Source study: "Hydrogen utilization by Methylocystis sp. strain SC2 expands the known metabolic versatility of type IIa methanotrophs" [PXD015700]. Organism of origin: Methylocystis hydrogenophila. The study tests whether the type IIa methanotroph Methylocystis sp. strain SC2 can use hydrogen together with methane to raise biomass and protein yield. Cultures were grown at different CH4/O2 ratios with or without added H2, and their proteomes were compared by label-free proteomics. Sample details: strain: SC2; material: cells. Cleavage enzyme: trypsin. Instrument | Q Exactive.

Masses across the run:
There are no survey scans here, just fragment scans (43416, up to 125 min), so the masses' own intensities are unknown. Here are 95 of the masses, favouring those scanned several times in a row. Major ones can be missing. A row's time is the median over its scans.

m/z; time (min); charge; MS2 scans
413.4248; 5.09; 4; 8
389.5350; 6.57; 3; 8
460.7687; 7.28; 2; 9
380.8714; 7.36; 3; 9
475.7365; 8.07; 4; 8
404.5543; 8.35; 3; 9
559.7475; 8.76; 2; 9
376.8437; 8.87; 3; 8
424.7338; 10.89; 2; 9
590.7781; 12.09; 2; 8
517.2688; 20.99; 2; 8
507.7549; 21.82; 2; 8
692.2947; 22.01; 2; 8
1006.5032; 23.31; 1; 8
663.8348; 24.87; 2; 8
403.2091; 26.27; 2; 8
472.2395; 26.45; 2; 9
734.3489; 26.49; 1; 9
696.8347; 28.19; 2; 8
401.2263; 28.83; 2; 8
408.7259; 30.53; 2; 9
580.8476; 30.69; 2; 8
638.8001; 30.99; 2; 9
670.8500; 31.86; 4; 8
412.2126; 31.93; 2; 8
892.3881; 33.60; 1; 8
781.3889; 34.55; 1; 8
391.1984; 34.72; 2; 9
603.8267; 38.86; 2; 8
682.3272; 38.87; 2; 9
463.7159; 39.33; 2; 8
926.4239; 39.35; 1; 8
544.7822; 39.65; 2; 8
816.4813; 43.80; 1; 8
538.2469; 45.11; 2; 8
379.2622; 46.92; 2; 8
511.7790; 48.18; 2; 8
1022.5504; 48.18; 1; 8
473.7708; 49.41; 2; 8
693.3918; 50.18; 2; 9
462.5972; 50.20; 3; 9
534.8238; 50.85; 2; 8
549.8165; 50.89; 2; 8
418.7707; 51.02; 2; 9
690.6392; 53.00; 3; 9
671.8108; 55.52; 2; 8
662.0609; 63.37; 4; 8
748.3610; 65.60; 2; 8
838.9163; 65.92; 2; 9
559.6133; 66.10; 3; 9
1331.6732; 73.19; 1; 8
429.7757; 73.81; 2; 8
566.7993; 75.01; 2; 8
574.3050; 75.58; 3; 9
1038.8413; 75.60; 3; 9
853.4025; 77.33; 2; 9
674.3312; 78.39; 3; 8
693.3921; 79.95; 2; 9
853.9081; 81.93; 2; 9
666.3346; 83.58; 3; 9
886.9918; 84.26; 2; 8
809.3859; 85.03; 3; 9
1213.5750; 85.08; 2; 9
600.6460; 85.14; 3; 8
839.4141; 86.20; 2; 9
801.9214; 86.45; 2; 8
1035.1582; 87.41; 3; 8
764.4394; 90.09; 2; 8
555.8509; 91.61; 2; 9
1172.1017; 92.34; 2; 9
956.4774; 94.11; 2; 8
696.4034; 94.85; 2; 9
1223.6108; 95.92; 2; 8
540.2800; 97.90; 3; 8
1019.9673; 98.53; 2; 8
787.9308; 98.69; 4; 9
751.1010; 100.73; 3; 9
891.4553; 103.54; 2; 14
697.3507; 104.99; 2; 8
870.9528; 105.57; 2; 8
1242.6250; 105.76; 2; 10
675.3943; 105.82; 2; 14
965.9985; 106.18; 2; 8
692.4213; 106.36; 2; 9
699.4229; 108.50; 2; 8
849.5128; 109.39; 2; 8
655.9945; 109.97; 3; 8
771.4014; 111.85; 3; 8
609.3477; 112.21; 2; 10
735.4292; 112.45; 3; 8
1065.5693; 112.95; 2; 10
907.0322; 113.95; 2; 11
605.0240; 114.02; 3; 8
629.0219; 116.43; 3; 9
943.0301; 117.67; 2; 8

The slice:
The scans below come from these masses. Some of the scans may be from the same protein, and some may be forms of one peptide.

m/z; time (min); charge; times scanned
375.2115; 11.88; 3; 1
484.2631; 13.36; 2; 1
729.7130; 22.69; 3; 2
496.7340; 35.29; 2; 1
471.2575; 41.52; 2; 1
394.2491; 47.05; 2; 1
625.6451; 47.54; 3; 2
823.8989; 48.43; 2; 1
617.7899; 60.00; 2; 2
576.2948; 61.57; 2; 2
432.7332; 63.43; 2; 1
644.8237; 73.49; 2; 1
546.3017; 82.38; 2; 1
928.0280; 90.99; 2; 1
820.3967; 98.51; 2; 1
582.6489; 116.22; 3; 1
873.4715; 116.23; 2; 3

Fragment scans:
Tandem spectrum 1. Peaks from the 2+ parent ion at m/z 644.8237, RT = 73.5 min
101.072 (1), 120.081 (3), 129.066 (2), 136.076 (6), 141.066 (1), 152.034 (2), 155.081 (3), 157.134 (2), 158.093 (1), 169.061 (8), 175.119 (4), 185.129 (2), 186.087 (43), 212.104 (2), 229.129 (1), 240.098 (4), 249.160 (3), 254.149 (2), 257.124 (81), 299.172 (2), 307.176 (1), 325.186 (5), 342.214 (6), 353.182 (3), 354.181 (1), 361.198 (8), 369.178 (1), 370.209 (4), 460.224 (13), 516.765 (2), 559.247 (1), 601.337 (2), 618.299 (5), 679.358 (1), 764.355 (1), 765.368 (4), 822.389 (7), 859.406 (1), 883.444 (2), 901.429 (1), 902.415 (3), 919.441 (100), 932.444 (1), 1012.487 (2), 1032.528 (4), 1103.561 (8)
Candidate sequences: {"GQALPGFGAEWR": 0.99}
From: LPS-assembly protein LptD (lptD, A0ABX6EG30, Methylocystis rosea)
Fragment matches:
- 175.12: y(1) +R
- 361.20: y(2) +W
- 618.30: y(5) +GAE
- 765.37: y(6) +F
- 822.39: y(7) +G
- 919.44: y(8) +P
- 460.22: y(8)++
- 1032.53: y(9) +L
- 516.77: y(9)++
- 1103.56: y(10) +A
- 186.09: b(2) +GQ
- 257.12: b(3) +A
- 370.21: b(4) +L
- 901.43: y(8)-H2O
- 902.42: y(8)-NH3
- 169.06: b(2)-NH3
- 240.10: b(3)-NH3
- 353.18: b(4)-NH3
- 158.09: a(2)
- 229.13: a(3)
- 342.21: a(4)
- 129.07: int. GA
- 155.08: int. PG
- 157.13: int. AL-CO
- 185.13: int. AL
- 559.25: int. PGFGAE
- 101.07: immonium Q
- 120.08: immonium F

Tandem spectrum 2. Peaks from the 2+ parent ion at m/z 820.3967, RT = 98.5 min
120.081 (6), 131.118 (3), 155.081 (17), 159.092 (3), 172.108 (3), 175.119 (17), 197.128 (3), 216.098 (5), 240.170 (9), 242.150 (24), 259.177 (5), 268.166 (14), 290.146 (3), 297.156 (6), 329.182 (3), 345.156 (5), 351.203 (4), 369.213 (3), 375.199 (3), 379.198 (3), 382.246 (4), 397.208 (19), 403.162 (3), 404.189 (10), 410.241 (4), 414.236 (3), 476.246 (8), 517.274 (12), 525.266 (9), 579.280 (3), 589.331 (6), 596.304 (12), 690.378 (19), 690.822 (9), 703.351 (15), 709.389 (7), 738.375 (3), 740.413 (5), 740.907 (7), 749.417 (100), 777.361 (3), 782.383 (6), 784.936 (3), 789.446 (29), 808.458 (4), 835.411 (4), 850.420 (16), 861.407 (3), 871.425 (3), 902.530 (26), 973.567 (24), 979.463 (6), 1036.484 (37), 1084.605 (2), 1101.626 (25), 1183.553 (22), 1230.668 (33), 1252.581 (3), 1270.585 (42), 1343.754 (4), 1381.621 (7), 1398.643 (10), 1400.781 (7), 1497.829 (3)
Candidate sequences: {"GALQSFGEFWLNDR": 0.99}
From: LPS-assembly protein LptD (lptD, A0ABX6EG30, Methylocystis rosea)
Fragment matches:
- 175.12: y(1) +R
- 290.15: y(2) +D
- 404.19: y(3) +N
- 517.27: y(4) +L
- 703.35: y(5) +W
- 850.42: y(6) +F
- 979.46: y(7) +E
- 1036.48: y(8) +G
- 1183.55: y(9) +F
- 1270.59: y(10) +S
- 1398.64: y(11) +Q
- 242.15: b(3) +GAL
- 1252.58: y(10)-H2O
- 1381.62: y(11)-NH3
- 690.82: y(11)-H2O++
- 329.18: int. LQS
- 120.08: immonium F
- 159.09: immonium W

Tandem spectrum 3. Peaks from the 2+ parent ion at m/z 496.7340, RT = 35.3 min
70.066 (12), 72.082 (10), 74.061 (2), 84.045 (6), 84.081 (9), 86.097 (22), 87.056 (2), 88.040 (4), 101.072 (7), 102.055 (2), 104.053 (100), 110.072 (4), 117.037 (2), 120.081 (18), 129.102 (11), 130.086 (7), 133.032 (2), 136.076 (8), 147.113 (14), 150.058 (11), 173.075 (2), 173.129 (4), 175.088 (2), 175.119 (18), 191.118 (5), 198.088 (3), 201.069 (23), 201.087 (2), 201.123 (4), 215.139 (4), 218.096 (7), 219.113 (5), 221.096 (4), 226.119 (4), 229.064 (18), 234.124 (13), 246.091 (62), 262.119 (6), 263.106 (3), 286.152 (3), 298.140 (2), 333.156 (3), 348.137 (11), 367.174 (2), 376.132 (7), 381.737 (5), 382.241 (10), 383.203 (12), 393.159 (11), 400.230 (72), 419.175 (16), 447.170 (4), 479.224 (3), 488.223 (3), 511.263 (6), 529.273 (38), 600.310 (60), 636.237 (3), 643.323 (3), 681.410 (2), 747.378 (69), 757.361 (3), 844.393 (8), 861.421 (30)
Candidate sequences: {"MNFAEPQR": 0.99}
From: a variant or close relative of TlpA family protein disulfide reductase (F7D13_15530, A0ABX6EKR2, Methylocystis rosea)
Fragment matches:
- 175.12: y(1) +R
- 400.23: y(3) +PQ
- 529.27: y(4) +E
- 600.31: y(5) +A
- 747.38: y(6) +F
- 861.42: y(7) +N
- 246.09: b(2) +MN
- 393.16: b(3) +F
- 286.15: y(2)-NH3
- 383.20: y(3)-NH3
- 511.26: y(4)-H2O
- 844.39: y(7)-NH3
- 229.06: b(2)-NH3
- 376.13: b(3)-NH3
- 447.17: b(4)-NH3
- 218.10: a(2)
- 488.22: prec-NH3++
- 191.12: int. FA-CO
- 201.09: int. AE
- 219.11: int. FA
- 226.12: int. PQ
- 234.12: int. NF-CO
- 262.12: int. NF
- 298.14: int. AEP
- 333.16: int. NFA
- 70.07: immonium P
- 84.05: immonium E-H2O
- 87.06: immonium N
- 101.07: immonium Q
- 102.06: immonium E
- 104.05: immonium M
- 120.08: immonium F

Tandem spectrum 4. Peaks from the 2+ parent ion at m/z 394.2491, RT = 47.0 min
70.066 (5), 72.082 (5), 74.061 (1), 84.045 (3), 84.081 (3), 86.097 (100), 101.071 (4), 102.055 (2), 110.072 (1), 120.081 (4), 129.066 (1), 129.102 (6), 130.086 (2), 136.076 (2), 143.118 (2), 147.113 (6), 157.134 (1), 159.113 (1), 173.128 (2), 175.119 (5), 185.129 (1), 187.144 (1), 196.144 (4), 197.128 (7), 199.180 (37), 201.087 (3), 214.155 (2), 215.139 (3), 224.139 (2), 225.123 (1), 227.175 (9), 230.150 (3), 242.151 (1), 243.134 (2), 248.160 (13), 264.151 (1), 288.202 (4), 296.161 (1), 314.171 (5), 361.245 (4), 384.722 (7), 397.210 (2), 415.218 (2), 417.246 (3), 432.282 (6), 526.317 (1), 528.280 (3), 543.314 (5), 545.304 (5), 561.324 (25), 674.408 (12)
Candidate sequences: {"LIEATLK": 0.45, "LLEATIK": 0.45, "LIEALTK": 0.10}
From: Uncharacterized protein (LMG27198_16660, A0A9W6GTJ1, Methylocystis echinoides)
Fragment matches, assuming the first:
- 147.11: y(1) +K
- 361.25: y(3) +TL
- 432.28: y(4) +A
- 561.32: y(5) +E
- 674.41: y(6) +I
- 227.18: b(2) +LI
- 129.10: y(1)-H2O
- 130.09: y(1)-NH3
- 543.31: y(5)-H2O
- 199.18: a(2)
- 187.14: int. TL-CO
- 197.13: int. TL-H2O
- 201.09: int. EA
- 215.14: int. TL
- 225.12: int. IE-H2O
- 243.13: int. IE
- 296.16: int. IEA-H2O
- 314.17: int. IEA
- 415.22: int. IEAT
- 74.06: immonium T
- 84.05: immonium E-H2O
- 84.08: immonium K-NH3
- 86.10: immonium L/I
- 102.06: immonium E

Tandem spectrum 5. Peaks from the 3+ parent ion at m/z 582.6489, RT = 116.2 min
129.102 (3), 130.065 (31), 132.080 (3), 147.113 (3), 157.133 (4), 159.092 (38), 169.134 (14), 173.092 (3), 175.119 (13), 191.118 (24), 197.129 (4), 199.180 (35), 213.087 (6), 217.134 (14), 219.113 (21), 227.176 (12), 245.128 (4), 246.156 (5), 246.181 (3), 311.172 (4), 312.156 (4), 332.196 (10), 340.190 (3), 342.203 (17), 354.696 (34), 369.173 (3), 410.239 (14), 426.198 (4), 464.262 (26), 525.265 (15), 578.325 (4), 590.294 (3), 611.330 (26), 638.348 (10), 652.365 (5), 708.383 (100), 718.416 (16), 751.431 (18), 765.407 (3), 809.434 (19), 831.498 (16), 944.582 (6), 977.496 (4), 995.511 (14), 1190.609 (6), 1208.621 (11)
Candidate sequences: {"IIDPVGGVWTPFAFAR": 0.99}
From: LPS-assembly protein LptD (lptD, A0ABX6EG30, Methylocystis rosea)
Fragment matches:
- 175.12: y(1) +R
- 246.16: y(2) +A
- 464.26: y(4) +AF
- 611.33: y(5) +F
- 708.38: y(6) +P
- 354.70: y(6)++
- 809.43: y(7) +T
- 995.51: y(8) +W
- 1208.62: y(11) +GGV
- 227.18: b(2) +II
- 342.20: b(3) +D
- 652.37: b(7)
- 751.43: b(8) +V
- 977.50: y(8)-H2O
- 1190.61: y(11)-H2O
- 199.18: a(2)
- 169.13: int. PV-CO
- 197.13: int. PV
- 213.09: int. DP
- 217.13: int. PF-CO
- 245.13: int. PF
- 311.17: int. PVGG
- 312.16: int. DPV
- 410.24: int. PVGGV
- 159.09: immonium W
Further peaks fit a co-eluting peptide: AFILLDLMVK (2+), giving y(1) 147.11, b(2) 219.11, y(2) 246.18, b(3) 332.20, y(6) 718.42, y(7) 831.50, y(8) 944.58

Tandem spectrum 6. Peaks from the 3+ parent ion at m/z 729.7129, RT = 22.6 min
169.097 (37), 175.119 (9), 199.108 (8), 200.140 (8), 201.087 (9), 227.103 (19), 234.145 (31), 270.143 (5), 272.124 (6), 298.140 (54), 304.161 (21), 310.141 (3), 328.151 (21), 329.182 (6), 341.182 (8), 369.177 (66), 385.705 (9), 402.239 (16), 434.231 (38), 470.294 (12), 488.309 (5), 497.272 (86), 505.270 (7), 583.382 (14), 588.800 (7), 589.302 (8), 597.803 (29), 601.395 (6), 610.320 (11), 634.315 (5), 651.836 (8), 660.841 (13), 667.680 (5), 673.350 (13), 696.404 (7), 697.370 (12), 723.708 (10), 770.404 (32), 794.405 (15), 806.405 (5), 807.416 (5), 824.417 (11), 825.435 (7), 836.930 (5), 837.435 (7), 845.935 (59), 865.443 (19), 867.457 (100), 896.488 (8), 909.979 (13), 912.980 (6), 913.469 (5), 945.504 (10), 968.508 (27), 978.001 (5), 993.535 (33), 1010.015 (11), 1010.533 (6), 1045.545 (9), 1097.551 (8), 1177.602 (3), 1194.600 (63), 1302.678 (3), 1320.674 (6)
Candidate sequences: unidentified

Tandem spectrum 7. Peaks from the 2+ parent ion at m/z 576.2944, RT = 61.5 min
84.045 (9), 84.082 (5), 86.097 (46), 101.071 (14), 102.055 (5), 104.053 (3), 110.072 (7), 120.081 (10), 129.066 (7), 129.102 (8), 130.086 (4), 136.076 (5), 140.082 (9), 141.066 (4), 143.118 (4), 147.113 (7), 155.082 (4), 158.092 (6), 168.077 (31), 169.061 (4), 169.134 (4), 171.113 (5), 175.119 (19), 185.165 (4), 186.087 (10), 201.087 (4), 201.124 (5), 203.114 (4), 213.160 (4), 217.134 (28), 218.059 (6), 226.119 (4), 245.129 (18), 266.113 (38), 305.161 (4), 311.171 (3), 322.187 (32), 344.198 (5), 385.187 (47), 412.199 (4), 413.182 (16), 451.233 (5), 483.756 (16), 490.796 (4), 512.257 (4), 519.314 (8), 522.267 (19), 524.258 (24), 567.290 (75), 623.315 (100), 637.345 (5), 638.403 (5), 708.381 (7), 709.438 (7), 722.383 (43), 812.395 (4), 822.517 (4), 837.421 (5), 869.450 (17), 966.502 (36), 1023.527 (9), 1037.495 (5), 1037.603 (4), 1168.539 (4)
Candidate sequences: {"QGPFVTAEFR": 0.99}
From: LPS-assembly protein LptD (lptD, A0ABX6EG30, Methylocystis rosea)
Fragment matches:
- 175.12: y(1) +R
- 322.19: y(2) +F
- 451.23: y(3) +E
- 522.27: y(4) +A
- 623.32: y(5) +T
- 722.38: y(6) +V
- 869.45: y(7) +F
- 966.50: y(8) +P
- 483.76: y(8)++
- 1023.53: y(9) +G
- 186.09: b(2) +QG
- 305.16: y(2)-NH3
- 168.08: b(2)-H2O
- 169.06: b(2)-NH3
- 266.11: b(3)-NH3
- 412.20: b(4)-H2O
- 413.18: b(4)-NH3
- 812.40: b(8)-H2O
- 101.07: a(1)
- 158.09: a(2)
- 567.29: prec-H2O++
- 155.08: int. GP
- 201.09: int. AE
- 201.12: int. VT
- 217.13: int. PF-CO
- 245.13: int. PF
- 344.20: int. PFV
- 84.05: immonium E-H2O
- 102.06: immonium E
- 120.08: immonium F

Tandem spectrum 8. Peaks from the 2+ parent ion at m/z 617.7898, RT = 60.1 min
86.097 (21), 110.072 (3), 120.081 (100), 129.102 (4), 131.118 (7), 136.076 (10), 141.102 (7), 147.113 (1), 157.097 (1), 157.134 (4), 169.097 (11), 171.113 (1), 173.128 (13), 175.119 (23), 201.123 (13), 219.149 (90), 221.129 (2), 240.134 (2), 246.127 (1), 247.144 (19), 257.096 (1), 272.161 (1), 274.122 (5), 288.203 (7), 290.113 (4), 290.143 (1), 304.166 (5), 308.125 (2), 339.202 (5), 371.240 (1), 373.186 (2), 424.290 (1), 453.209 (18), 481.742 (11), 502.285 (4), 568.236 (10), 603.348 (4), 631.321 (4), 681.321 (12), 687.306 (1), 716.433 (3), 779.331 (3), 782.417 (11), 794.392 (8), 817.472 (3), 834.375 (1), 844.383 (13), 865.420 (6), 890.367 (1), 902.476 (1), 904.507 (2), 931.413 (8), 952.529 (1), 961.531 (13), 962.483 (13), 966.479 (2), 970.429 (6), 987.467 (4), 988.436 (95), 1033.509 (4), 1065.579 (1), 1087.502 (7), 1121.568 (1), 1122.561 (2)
Candidate sequences: {"FVGSYLDYDR": 0.99}
From: LPS-assembly protein LptD (lptD, A0ABX6EG30, Methylocystis rosea)
Fragment matches:
- 175.12: y(1) +R
- 290.14: y(2) +D
- 453.21: y(3) +Y
- 568.24: y(4) +D
- 681.32: y(5) +L
- 844.38: y(6) +Y
- 931.41: y(7) +S
- 988.44: y(8) +G
- 1087.50: y(9) +V
- 247.14: b(2) +FV
- 304.17: b(3) +G
- 970.43: y(8)-H2O
- 373.19: b(4)-H2O
- 219.15: a(2)
- 129.10: int. VG-CO
- 157.10: int. VG
- 290.11: int. GSY-H2O
- 308.13: int. GSY
- 86.10: immonium L/I
- 120.08: immonium F
- 136.08: immonium Y

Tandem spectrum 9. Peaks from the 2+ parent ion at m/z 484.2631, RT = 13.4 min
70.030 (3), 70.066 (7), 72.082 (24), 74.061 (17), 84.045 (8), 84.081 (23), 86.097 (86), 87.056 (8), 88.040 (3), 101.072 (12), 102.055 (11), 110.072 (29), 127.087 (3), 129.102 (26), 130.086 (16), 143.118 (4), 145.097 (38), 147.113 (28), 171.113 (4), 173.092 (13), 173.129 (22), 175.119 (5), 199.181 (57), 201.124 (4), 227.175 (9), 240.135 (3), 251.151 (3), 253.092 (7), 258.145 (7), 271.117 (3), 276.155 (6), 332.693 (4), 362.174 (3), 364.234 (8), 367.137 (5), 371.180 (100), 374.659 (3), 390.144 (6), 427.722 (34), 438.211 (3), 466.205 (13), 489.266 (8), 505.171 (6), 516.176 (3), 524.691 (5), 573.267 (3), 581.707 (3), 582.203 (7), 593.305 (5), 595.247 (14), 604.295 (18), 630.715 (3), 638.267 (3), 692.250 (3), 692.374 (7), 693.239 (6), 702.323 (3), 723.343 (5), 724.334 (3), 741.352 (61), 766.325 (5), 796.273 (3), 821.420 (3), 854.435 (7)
Candidate sequences: {"IIHDNVEK": 0.99}
From: LPS-assembly protein LptD (lptD, A0ABX6EG30, Methylocystis rosea)
Fragment matches:
- 147.11: y(1) +K
- 276.16: y(2) +E
- 489.27: y(4) +NV
- 604.30: y(5) +D
- 741.35: y(6) +H
- 371.18: y(6)++
- 854.44: y(7) +I
- 427.72: y(7)++
- 227.18: b(2) +II
- 364.23: b(3) +H
- 240.14: b(4)++ +D
- 593.31: b(5) +N
- 692.37: b(6) +V
- 821.42: b(7) +E
- 129.10: y(1)-H2O
- 130.09: y(1)-NH3
- 258.15: y(2)-H2O
- 723.34: y(6)-H2O
- 724.33: y(6)-NH3
- 362.17: y(6)-H2O++
- 199.18: a(2)
- 251.15: int. IH
- 253.09: int. HD
- 367.14: int. HDN
- 466.21: int. HDNV
- 72.08: immonium V
- 84.05: immonium E-H2O
- 84.08: immonium K-NH3
- 86.10: immonium L/I
- 87.06: immonium N
- 88.04: immonium D
- 102.06: immonium E
- 110.07: immonium H

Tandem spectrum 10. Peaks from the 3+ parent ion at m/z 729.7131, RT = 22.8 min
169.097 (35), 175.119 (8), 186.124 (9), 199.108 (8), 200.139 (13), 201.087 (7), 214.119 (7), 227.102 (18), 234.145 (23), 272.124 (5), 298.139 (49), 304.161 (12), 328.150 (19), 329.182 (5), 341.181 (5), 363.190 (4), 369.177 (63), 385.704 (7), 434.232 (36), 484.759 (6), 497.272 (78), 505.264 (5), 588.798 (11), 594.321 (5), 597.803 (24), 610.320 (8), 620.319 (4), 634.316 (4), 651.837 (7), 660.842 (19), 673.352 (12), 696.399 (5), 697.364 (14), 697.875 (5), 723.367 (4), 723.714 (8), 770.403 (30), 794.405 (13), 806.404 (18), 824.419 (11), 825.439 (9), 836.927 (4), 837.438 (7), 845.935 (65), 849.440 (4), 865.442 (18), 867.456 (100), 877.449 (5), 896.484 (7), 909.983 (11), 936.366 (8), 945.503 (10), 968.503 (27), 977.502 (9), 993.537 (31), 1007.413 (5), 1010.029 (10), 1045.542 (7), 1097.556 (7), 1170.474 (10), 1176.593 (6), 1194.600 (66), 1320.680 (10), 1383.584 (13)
Candidate sequences: none found

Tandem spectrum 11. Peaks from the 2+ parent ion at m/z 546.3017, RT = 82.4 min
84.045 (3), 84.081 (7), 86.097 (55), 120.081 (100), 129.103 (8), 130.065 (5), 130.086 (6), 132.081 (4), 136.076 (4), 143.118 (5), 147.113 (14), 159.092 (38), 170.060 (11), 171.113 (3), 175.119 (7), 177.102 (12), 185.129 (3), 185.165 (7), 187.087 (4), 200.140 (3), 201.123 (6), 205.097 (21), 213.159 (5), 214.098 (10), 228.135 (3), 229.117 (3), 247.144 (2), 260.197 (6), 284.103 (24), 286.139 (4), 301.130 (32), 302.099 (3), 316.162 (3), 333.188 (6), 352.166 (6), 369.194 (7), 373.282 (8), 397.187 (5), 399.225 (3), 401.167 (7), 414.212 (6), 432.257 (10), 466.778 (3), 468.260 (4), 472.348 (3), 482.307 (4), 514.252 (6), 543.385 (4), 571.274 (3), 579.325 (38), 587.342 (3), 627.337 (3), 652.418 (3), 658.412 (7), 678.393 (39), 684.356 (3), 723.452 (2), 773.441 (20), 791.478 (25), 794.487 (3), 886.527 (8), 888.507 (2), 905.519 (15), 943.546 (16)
Candidate sequences: {"WNIVFVSAR": 0.99}
From: TlpA family protein disulfide reductase (F7D13_15530, A0ABX6EKR2, Methylocystis rosea)
Fragment matches:
- 175.12: y(1) +R
- 333.19: y(3) +SA
- 432.26: y(4) +V
- 579.33: y(5) +F
- 678.39: y(6) +V
- 791.48: y(7) +I
- 905.52: y(8) +N
- 301.13: b(2) +WN
- 414.21: b(3) +I
- 316.16: y(3)-NH3
- 284.10: b(2)-NH3
- 397.19: b(3)-NH3
- 185.17: int. IV-CO
- 200.14: int. NI-CO
- 213.16: int. IV
- 228.14: int. NI
- 247.14: int. VF
- 86.10: immonium L/I
- 120.08: immonium F
- 159.09: immonium W

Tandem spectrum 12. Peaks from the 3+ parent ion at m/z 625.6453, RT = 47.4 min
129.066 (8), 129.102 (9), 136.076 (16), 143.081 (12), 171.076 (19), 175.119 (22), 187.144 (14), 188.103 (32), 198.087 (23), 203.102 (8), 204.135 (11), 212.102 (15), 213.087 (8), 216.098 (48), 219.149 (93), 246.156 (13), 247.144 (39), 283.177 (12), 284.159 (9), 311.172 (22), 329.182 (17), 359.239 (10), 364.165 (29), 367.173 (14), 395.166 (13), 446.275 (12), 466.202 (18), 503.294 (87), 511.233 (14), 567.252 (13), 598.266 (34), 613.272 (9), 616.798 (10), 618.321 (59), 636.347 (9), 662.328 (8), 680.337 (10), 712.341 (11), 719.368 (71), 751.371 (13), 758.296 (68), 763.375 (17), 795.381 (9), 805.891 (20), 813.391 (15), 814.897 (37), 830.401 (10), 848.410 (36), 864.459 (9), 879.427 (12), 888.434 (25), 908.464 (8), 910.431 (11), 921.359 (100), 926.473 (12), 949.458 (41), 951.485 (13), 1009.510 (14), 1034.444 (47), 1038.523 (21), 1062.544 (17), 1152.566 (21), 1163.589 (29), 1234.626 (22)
Candidate sequences: {"VFAEGHATLTETDGSIAR": 0.99}
From: LPS-assembly protein LptD (lptD, A0ABX6EG30, Methylocystis rosea)
Fragment matches:
- 175.12: y(1) +R
- 246.16: y(2) +A
- 359.24: y(3) +I
- 446.28: y(4) +S
- 503.29: y(5) +G
- 618.32: y(6) +D
- 719.37: y(7) +T
- 848.41: y(8) +E
- 949.46: y(9) +T
- 1062.54: y(10) +L
- 1163.59: y(11) +T
- 1234.63: y(12) +A
- 814.90: y(16)++
- 888.43: y(17)++ +F
- 247.14: b(2) +VF
- 712.34: b(7)
- 813.39: b(8) +T
- 926.47: b(9) +L
- 830.40: y(8)-H2O
- 805.89: y(16)-H2O++
- 879.43: y(17)-H2O++
- 795.38: b(8)-H2O
- 908.46: b(9)-H2O
- 1009.51: b(10)-H2O
- 219.15: a(2)
- 329.18: int. GSIA
- 367.17: int. GHAT
- 395.17: int. AEGH

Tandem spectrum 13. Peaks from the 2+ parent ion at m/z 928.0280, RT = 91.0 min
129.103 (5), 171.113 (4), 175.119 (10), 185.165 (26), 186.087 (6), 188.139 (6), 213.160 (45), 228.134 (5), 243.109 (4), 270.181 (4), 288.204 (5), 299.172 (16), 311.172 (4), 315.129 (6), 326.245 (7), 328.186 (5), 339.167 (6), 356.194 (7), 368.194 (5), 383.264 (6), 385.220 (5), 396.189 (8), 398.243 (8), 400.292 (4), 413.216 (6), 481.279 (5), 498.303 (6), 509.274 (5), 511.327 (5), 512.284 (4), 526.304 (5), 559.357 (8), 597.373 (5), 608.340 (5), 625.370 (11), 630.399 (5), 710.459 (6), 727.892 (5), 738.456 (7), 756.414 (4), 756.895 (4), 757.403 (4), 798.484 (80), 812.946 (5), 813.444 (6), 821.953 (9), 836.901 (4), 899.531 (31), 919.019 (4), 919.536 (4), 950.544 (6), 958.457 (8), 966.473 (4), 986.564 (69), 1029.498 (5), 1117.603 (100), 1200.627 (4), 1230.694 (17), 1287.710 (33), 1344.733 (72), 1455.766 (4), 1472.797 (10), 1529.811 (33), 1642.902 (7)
Candidate sequences: not identified

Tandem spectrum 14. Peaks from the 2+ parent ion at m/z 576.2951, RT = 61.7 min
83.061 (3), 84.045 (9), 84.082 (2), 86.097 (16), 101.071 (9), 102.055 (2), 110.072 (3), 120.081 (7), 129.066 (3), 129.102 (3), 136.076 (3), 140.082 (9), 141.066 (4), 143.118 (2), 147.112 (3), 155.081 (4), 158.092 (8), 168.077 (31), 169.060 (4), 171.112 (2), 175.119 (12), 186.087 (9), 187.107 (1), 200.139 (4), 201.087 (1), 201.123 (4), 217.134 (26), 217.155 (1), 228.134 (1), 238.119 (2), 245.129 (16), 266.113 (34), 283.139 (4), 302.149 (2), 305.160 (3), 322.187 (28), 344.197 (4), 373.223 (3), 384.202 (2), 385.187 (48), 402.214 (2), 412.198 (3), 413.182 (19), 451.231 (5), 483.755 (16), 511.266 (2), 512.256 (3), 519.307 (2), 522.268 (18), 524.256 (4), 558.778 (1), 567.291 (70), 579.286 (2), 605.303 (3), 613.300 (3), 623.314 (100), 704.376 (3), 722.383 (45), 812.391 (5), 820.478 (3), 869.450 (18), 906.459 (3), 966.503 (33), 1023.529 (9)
The same precursor as scan 7 and at about the same time. The peaks in common include scan 7's y(3), y(4), y(5), y(6), y(7), y(8), y(8)++ and y(9).
Candidate sequences: {"QGPFVTAEFR": 0.99}
From: LPS-assembly protein LptD (lptD, A0ABX6EG30, Methylocystis rosea)
Fragment matches:
- 175.12: y(1) +R
- 322.19: y(2) +F
- 451.23: y(3) +E
- 522.27: y(4) +A
- 623.31: y(5) +T
- 722.38: y(6) +V
- 869.45: y(7) +F
- 966.50: y(8) +P
- 483.76: y(8)++
- 1023.53: y(9) +G
- 186.09: b(2) +QG
- 283.14: b(3) +P
- 305.16: y(2)-NH3
- 605.30: y(5)-H2O
- 704.38: y(6)-H2O
- 168.08: b(2)-H2O
- 169.06: b(2)-NH3
- 266.11: b(3)-NH3
- 412.20: b(4)-H2O
- 413.18: b(4)-NH3
- 511.27: b(5)-H2O
- 613.30: b(6)-NH3
- 812.39: b(8)-H2O
- 101.07: a(1)
- 158.09: a(2)
- 567.29: prec-H2O++
- 155.08: int. GP
- 201.09: int. AE
- 201.12: int. VT
- 217.13: int. PF-CO
- 245.13: int. PF
- 302.15: int. GPF
- 344.20: int. PFV
- 84.05: immonium E-H2O
- 102.06: immonium E
- 120.08: immonium F

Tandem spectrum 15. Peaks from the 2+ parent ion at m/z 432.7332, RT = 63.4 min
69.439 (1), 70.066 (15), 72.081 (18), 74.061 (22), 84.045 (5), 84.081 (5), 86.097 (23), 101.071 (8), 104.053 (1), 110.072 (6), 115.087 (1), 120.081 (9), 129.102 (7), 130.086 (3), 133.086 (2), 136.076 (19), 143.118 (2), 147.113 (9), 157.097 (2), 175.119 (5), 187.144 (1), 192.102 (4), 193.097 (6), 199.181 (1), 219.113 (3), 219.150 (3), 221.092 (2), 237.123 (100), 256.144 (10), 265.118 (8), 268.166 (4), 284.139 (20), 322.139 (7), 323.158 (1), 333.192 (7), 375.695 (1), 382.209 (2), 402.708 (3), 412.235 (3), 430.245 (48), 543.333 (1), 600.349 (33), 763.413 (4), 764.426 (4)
Candidate sequences: {"TYGLPWK": 0.99}
From: TlpA family protein disulfide reductase (F7D13_15530, A0ABX6EKR2, Methylocystis rosea)
Fragment matches:
- 147.11: y(1) +K
- 333.19: y(2) +W
- 430.25: y(3) +P
- 543.33: y(4) +L
- 600.35: y(5) +G
- 763.41: y(6) +Y
- 382.21: y(6)++
- 265.12: b(2) +TY
- 322.14: b(3) +G
- 129.10: y(1)-H2O
- 130.09: y(1)-NH3
- 412.24: y(3)-H2O
- 74.06: a(1)
- 237.12: a(2)
- 193.10: int. YG-CO
- 221.09: int. YG
- 256.14: int. PW-CO
- 268.17: int. GLP
- 284.14: int. PW
- 70.07: immonium P
- 84.08: immonium K-NH3
- 86.10: immonium L/I
- 136.08: immonium Y

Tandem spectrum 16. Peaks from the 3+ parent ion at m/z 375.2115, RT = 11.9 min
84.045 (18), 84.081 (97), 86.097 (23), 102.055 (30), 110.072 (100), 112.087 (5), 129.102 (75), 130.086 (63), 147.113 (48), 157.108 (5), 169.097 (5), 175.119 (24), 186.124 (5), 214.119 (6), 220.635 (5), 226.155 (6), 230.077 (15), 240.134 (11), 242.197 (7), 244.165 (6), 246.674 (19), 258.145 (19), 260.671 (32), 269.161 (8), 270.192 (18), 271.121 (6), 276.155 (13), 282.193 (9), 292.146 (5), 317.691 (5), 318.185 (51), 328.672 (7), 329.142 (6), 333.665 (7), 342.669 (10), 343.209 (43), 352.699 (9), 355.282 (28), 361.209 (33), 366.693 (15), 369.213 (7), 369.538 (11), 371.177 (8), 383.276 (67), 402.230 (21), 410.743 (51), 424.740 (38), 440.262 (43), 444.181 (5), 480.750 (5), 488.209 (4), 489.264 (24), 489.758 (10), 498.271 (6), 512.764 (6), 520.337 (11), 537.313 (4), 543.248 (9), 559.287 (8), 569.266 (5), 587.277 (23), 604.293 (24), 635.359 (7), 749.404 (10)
Relative to scan 9, the neutral mass is about 156.10 Da heavier. Shared peaks include scan 9's y(1), y(2), y(4), y(5) and y(6)++. Moved by the same mass, divided by the ion's charge: that scan's b(2) to 383.28 (b(3) here), b(3) to 520.34 (b(4) here), b(4)++ to 318.19 (b(5)++ here), b(5) to 749.40 (b(6) here).
Candidate sequences: {"RIIHDNVEK": 0.99}
From: LPS-assembly protein LptD (lptD, A0ABX6EG30, Methylocystis rosea)
Fragment matches:
- 147.11: y(1) +K
- 276.16: y(2) +E
- 489.26: y(4) +NV
- 604.29: y(5) +D
- 371.18: y(6)++ +H
- 270.19: b(2) +RI
- 383.28: b(3) +I
- 520.34: b(4) +H
- 260.67: b(4)++
- 635.36: b(5) +D
- 318.19: b(5)++
- 749.40: b(6) +N
- 424.74: b(7)++ +V
- 129.10: y(1)-H2O
- 130.09: y(1)-NH3
- 258.15: y(2)-H2O
- 366.69: b(6)-NH3++
- 480.75: b(8)-NH3++
- 242.20: a(2)
- 355.28: a(3)
- 369.21: prec-H2O+++
- 369.54: prec-NH3+++
- 186.12: int. NV-CO
- 214.12: int. NV
- 230.08: int. DN
- 84.05: immonium E-H2O
- 84.08: immonium K-NH3
- 86.10: immonium L/I
- 102.06: immonium E
- 110.07: immonium H
- 112.09: immonium R-NH3

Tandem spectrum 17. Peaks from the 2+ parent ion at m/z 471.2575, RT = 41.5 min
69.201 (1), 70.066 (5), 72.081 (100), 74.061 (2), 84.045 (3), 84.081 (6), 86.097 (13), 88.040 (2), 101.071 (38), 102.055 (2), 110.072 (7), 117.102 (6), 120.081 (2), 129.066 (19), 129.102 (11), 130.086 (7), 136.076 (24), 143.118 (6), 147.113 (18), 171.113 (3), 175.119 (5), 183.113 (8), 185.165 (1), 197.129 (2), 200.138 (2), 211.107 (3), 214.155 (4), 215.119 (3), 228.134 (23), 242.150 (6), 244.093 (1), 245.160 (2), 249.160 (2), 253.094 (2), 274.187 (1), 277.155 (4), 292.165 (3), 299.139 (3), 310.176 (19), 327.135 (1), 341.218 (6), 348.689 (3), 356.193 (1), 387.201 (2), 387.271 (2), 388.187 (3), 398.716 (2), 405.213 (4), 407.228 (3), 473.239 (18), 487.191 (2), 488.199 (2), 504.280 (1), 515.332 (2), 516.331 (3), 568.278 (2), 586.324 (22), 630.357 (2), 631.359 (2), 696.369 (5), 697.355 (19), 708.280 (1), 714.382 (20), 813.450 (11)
Candidate sequences: {"GAVQIYYK": 0.99}
From: LPS-assembly protein LptD (lptD, A0ABX6EG30, Methylocystis rosea)
Fragment matches:
- 147.11: y(1) +K
- 310.18: y(2) +Y
- 473.24: y(3) +Y
- 586.32: y(4) +I
- 714.38: y(5) +Q
- 813.45: y(6) +V
- 407.23: y(6)++
- 129.07: b(2) +GA
- 228.13: b(3) +V
- 356.19: b(4) +Q
- 129.10: y(1)-H2O
- 130.09: y(1)-NH3
- 292.17: y(2)-H2O
- 697.36: y(5)-NH3
- 398.72: y(6)-NH3++
- 101.07: a(2)
- 200.14: a(3)
- 143.12: int. AV-CO
- 171.11: int. AV
- 214.16: int. QI-CO
- 242.15: int. QI
- 249.16: int. IY-CO
- 277.16: int. IY
- 299.14: int. YY-CO
- 327.14: int. YY
- 341.22: int. VQI
- 405.21: int. QIY
- 504.28: int. VQIY
- 568.28: int. QIYY
- 72.08: immonium V
- 84.05: immonium Q-NH3
- 84.08: immonium K-NH3
- 86.10: immonium L/I
- 136.08: immonium Y

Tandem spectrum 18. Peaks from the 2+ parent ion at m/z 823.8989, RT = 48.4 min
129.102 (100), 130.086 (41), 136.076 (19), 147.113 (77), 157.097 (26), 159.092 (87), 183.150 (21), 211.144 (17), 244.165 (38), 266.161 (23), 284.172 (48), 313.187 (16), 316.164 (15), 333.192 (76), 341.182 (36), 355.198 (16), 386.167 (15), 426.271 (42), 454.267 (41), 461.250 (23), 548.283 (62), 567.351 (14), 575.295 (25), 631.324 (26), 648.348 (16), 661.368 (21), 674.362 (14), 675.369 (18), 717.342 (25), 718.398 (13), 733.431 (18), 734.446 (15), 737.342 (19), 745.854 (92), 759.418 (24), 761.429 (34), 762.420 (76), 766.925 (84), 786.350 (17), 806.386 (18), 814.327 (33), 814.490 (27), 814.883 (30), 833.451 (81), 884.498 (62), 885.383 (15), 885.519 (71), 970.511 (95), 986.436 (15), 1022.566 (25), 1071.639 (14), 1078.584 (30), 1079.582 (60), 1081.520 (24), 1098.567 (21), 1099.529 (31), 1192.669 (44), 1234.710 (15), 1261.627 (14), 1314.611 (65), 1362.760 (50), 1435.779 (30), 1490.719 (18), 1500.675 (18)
Candidate sequences: {"GVGGDYQHATISGAWK": 0.99}
From: LPS-assembly protein LptD (lptD, A0ABX6EG30, Methylocystis rosea)
Fragment matches:
- 147.11: y(1) +K
- 333.19: y(2) +W
- 461.25: y(4) +GA
- 548.28: y(5) +S
- 661.37: y(6) +I
- 762.42: y(7) +T
- 833.45: y(8) +A
- 970.51: y(9) +H
- 1098.57: y(10) +Q
- 1261.63: y(11) +Y
- 631.32: y(11)++
- 717.34: y(13)++ +GD
- 1490.72: y(14) +G
- 745.85: y(14)++
- 157.10: b(2) +GV
- 386.17: b(5) +GGD
- 885.38: b(9)
- 986.44: b(10) +T
- 1099.53: b(11) +I
- 1314.61: b(14) +SGA
- 1500.68: b(15) +W
- 130.09: y(1)-NH3
- 316.16: y(2)-NH3
- 737.34: y(14)-NH3++
- 1081.52: b(11)-H2O
- 129.10: a(2)
- 814.88: prec-H2O++
- 136.08: immonium Y
- 159.09: immonium W
Further peaks fit a co-eluting peptide: LPSGVIGHPIVYQHK (2+), giving b(2) 211.14, y(2) 284.17, b(4) 355.20, b(5) 454.27, b(6) 567.35, y(4) 575.30, y(5) 674.36, b(8) 761.43, y(7) 884.50, y(9) 1078.58

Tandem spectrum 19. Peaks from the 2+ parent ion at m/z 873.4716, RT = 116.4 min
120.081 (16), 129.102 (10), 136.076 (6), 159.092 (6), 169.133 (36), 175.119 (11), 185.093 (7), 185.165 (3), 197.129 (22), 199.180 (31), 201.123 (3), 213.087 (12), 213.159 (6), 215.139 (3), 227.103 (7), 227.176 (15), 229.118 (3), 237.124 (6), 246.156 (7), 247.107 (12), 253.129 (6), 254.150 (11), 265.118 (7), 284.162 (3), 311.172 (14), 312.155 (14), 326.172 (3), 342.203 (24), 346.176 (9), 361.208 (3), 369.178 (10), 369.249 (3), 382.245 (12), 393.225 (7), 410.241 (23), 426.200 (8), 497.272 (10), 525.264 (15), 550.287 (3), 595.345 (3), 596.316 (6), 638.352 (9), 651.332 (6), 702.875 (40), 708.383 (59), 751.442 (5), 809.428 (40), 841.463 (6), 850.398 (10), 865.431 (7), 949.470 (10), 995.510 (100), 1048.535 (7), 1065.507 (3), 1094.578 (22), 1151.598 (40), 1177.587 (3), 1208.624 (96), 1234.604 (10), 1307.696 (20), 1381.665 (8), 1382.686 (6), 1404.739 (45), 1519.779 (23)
Same neutral mass as scan 5, in a different charge state and at about the same time. Shared peaks include that scan's b(3), b(8), y(1), y(2), y(6), y(7), y(8) and y(11).
Candidate sequences: {"IIDPVGGVWTPFAFAR": 0.99}
From: LPS-assembly protein LptD (lptD, A0ABX6EG30, Methylocystis rosea)
Fragment matches:
- 175.12: y(1) +R
- 246.16: y(2) +A
- 393.23: y(3) +F
- 708.38: y(6) +PFA
- 809.43: y(7) +T
- 995.51: y(8) +W
- 1094.58: y(9) +V
- 1151.60: y(10) +G
- 1208.62: y(11) +G
- 1307.70: y(12) +V
- 1404.74: y(13) +P
- 702.88: y(13)++
- 1519.78: y(14) +D
- 227.18: b(2) +II
- 342.20: b(3) +D
- 595.35: b(6) +PVG
- 751.44: b(8) +GV
- 199.18: a(2)
- 169.13: int. PV-CO
- 185.09: int. DP-CO
- 197.13: int. PV
- 201.12: int. ID-CO
- 213.09: int. DP
- 229.12: int. ID
- 254.15: int. PVG
- 311.17: int. PVGG
- 312.16: int. DPV
- 326.17: int. IDP
- 346.18: int. TPF
- 369.18: int. DPVG
- 410.24: int. PVGGV
- 596.32: int. PVGGVW
- 120.08: immonium F
- 159.09: immonium W

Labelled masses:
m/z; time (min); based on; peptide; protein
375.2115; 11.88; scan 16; RIIHDNVEK; lptD
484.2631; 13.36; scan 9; IIHDNVEK; lptD
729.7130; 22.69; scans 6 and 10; unlabelled; -
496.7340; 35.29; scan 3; MNFAEPQR; a variant or close relative of TlpA family protein disulfide reductase (A0ABX6EKR2)
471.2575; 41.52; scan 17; GAVQIYYK; lptD
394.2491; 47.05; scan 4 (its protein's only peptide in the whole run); LIEATLK (I or L uncertain); Uncharacterized protein (A0A9W6GTJ1) (rests on one peptide)
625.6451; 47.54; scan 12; VFAEGHATLTETDGSIAR; lptD
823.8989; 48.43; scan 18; GVGGDYQHATISGAWK; lptD
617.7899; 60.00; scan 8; FVGSYLDYDR; lptD
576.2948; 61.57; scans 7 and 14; QGPFVTAEFR; lptD
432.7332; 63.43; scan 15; TYGLPWK; TlpA family protein disulfide reductase (A0ABX6EKR2)
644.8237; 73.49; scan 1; GQALPGFGAEWR; lptD
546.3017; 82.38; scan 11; WNIVFVSAR; TlpA family protein disulfide reductase (A0ABX6EKR2)
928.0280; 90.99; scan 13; unlabelled; -
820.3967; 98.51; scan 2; GALQSFGEFWLNDR; lptD
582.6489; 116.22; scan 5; IIDPVGGVWTPFAFAR; lptD
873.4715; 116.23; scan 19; IIDPVGGVWTPFAFAR; lptD

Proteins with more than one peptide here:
- Scans 1, 2, 5, 7, 8, 9, 12, 14, 16, 17, 18 and 19: 10 peptides of LPS-assembly protein LptD (lptD, A0ABX6EG30, Methylocystis rosea). These scans cover residues 62-69, 87-104, 173-181, 255-264, 301-314, 461-476, 479-504 and 536-547 of its 860 residues.
- Scans 3, 11 and 15: 3 peptides of TlpA family protein disulfide reductase (F7D13_15530, A0ABX6EKR2, Methylocystis rosea) or of its close relatives.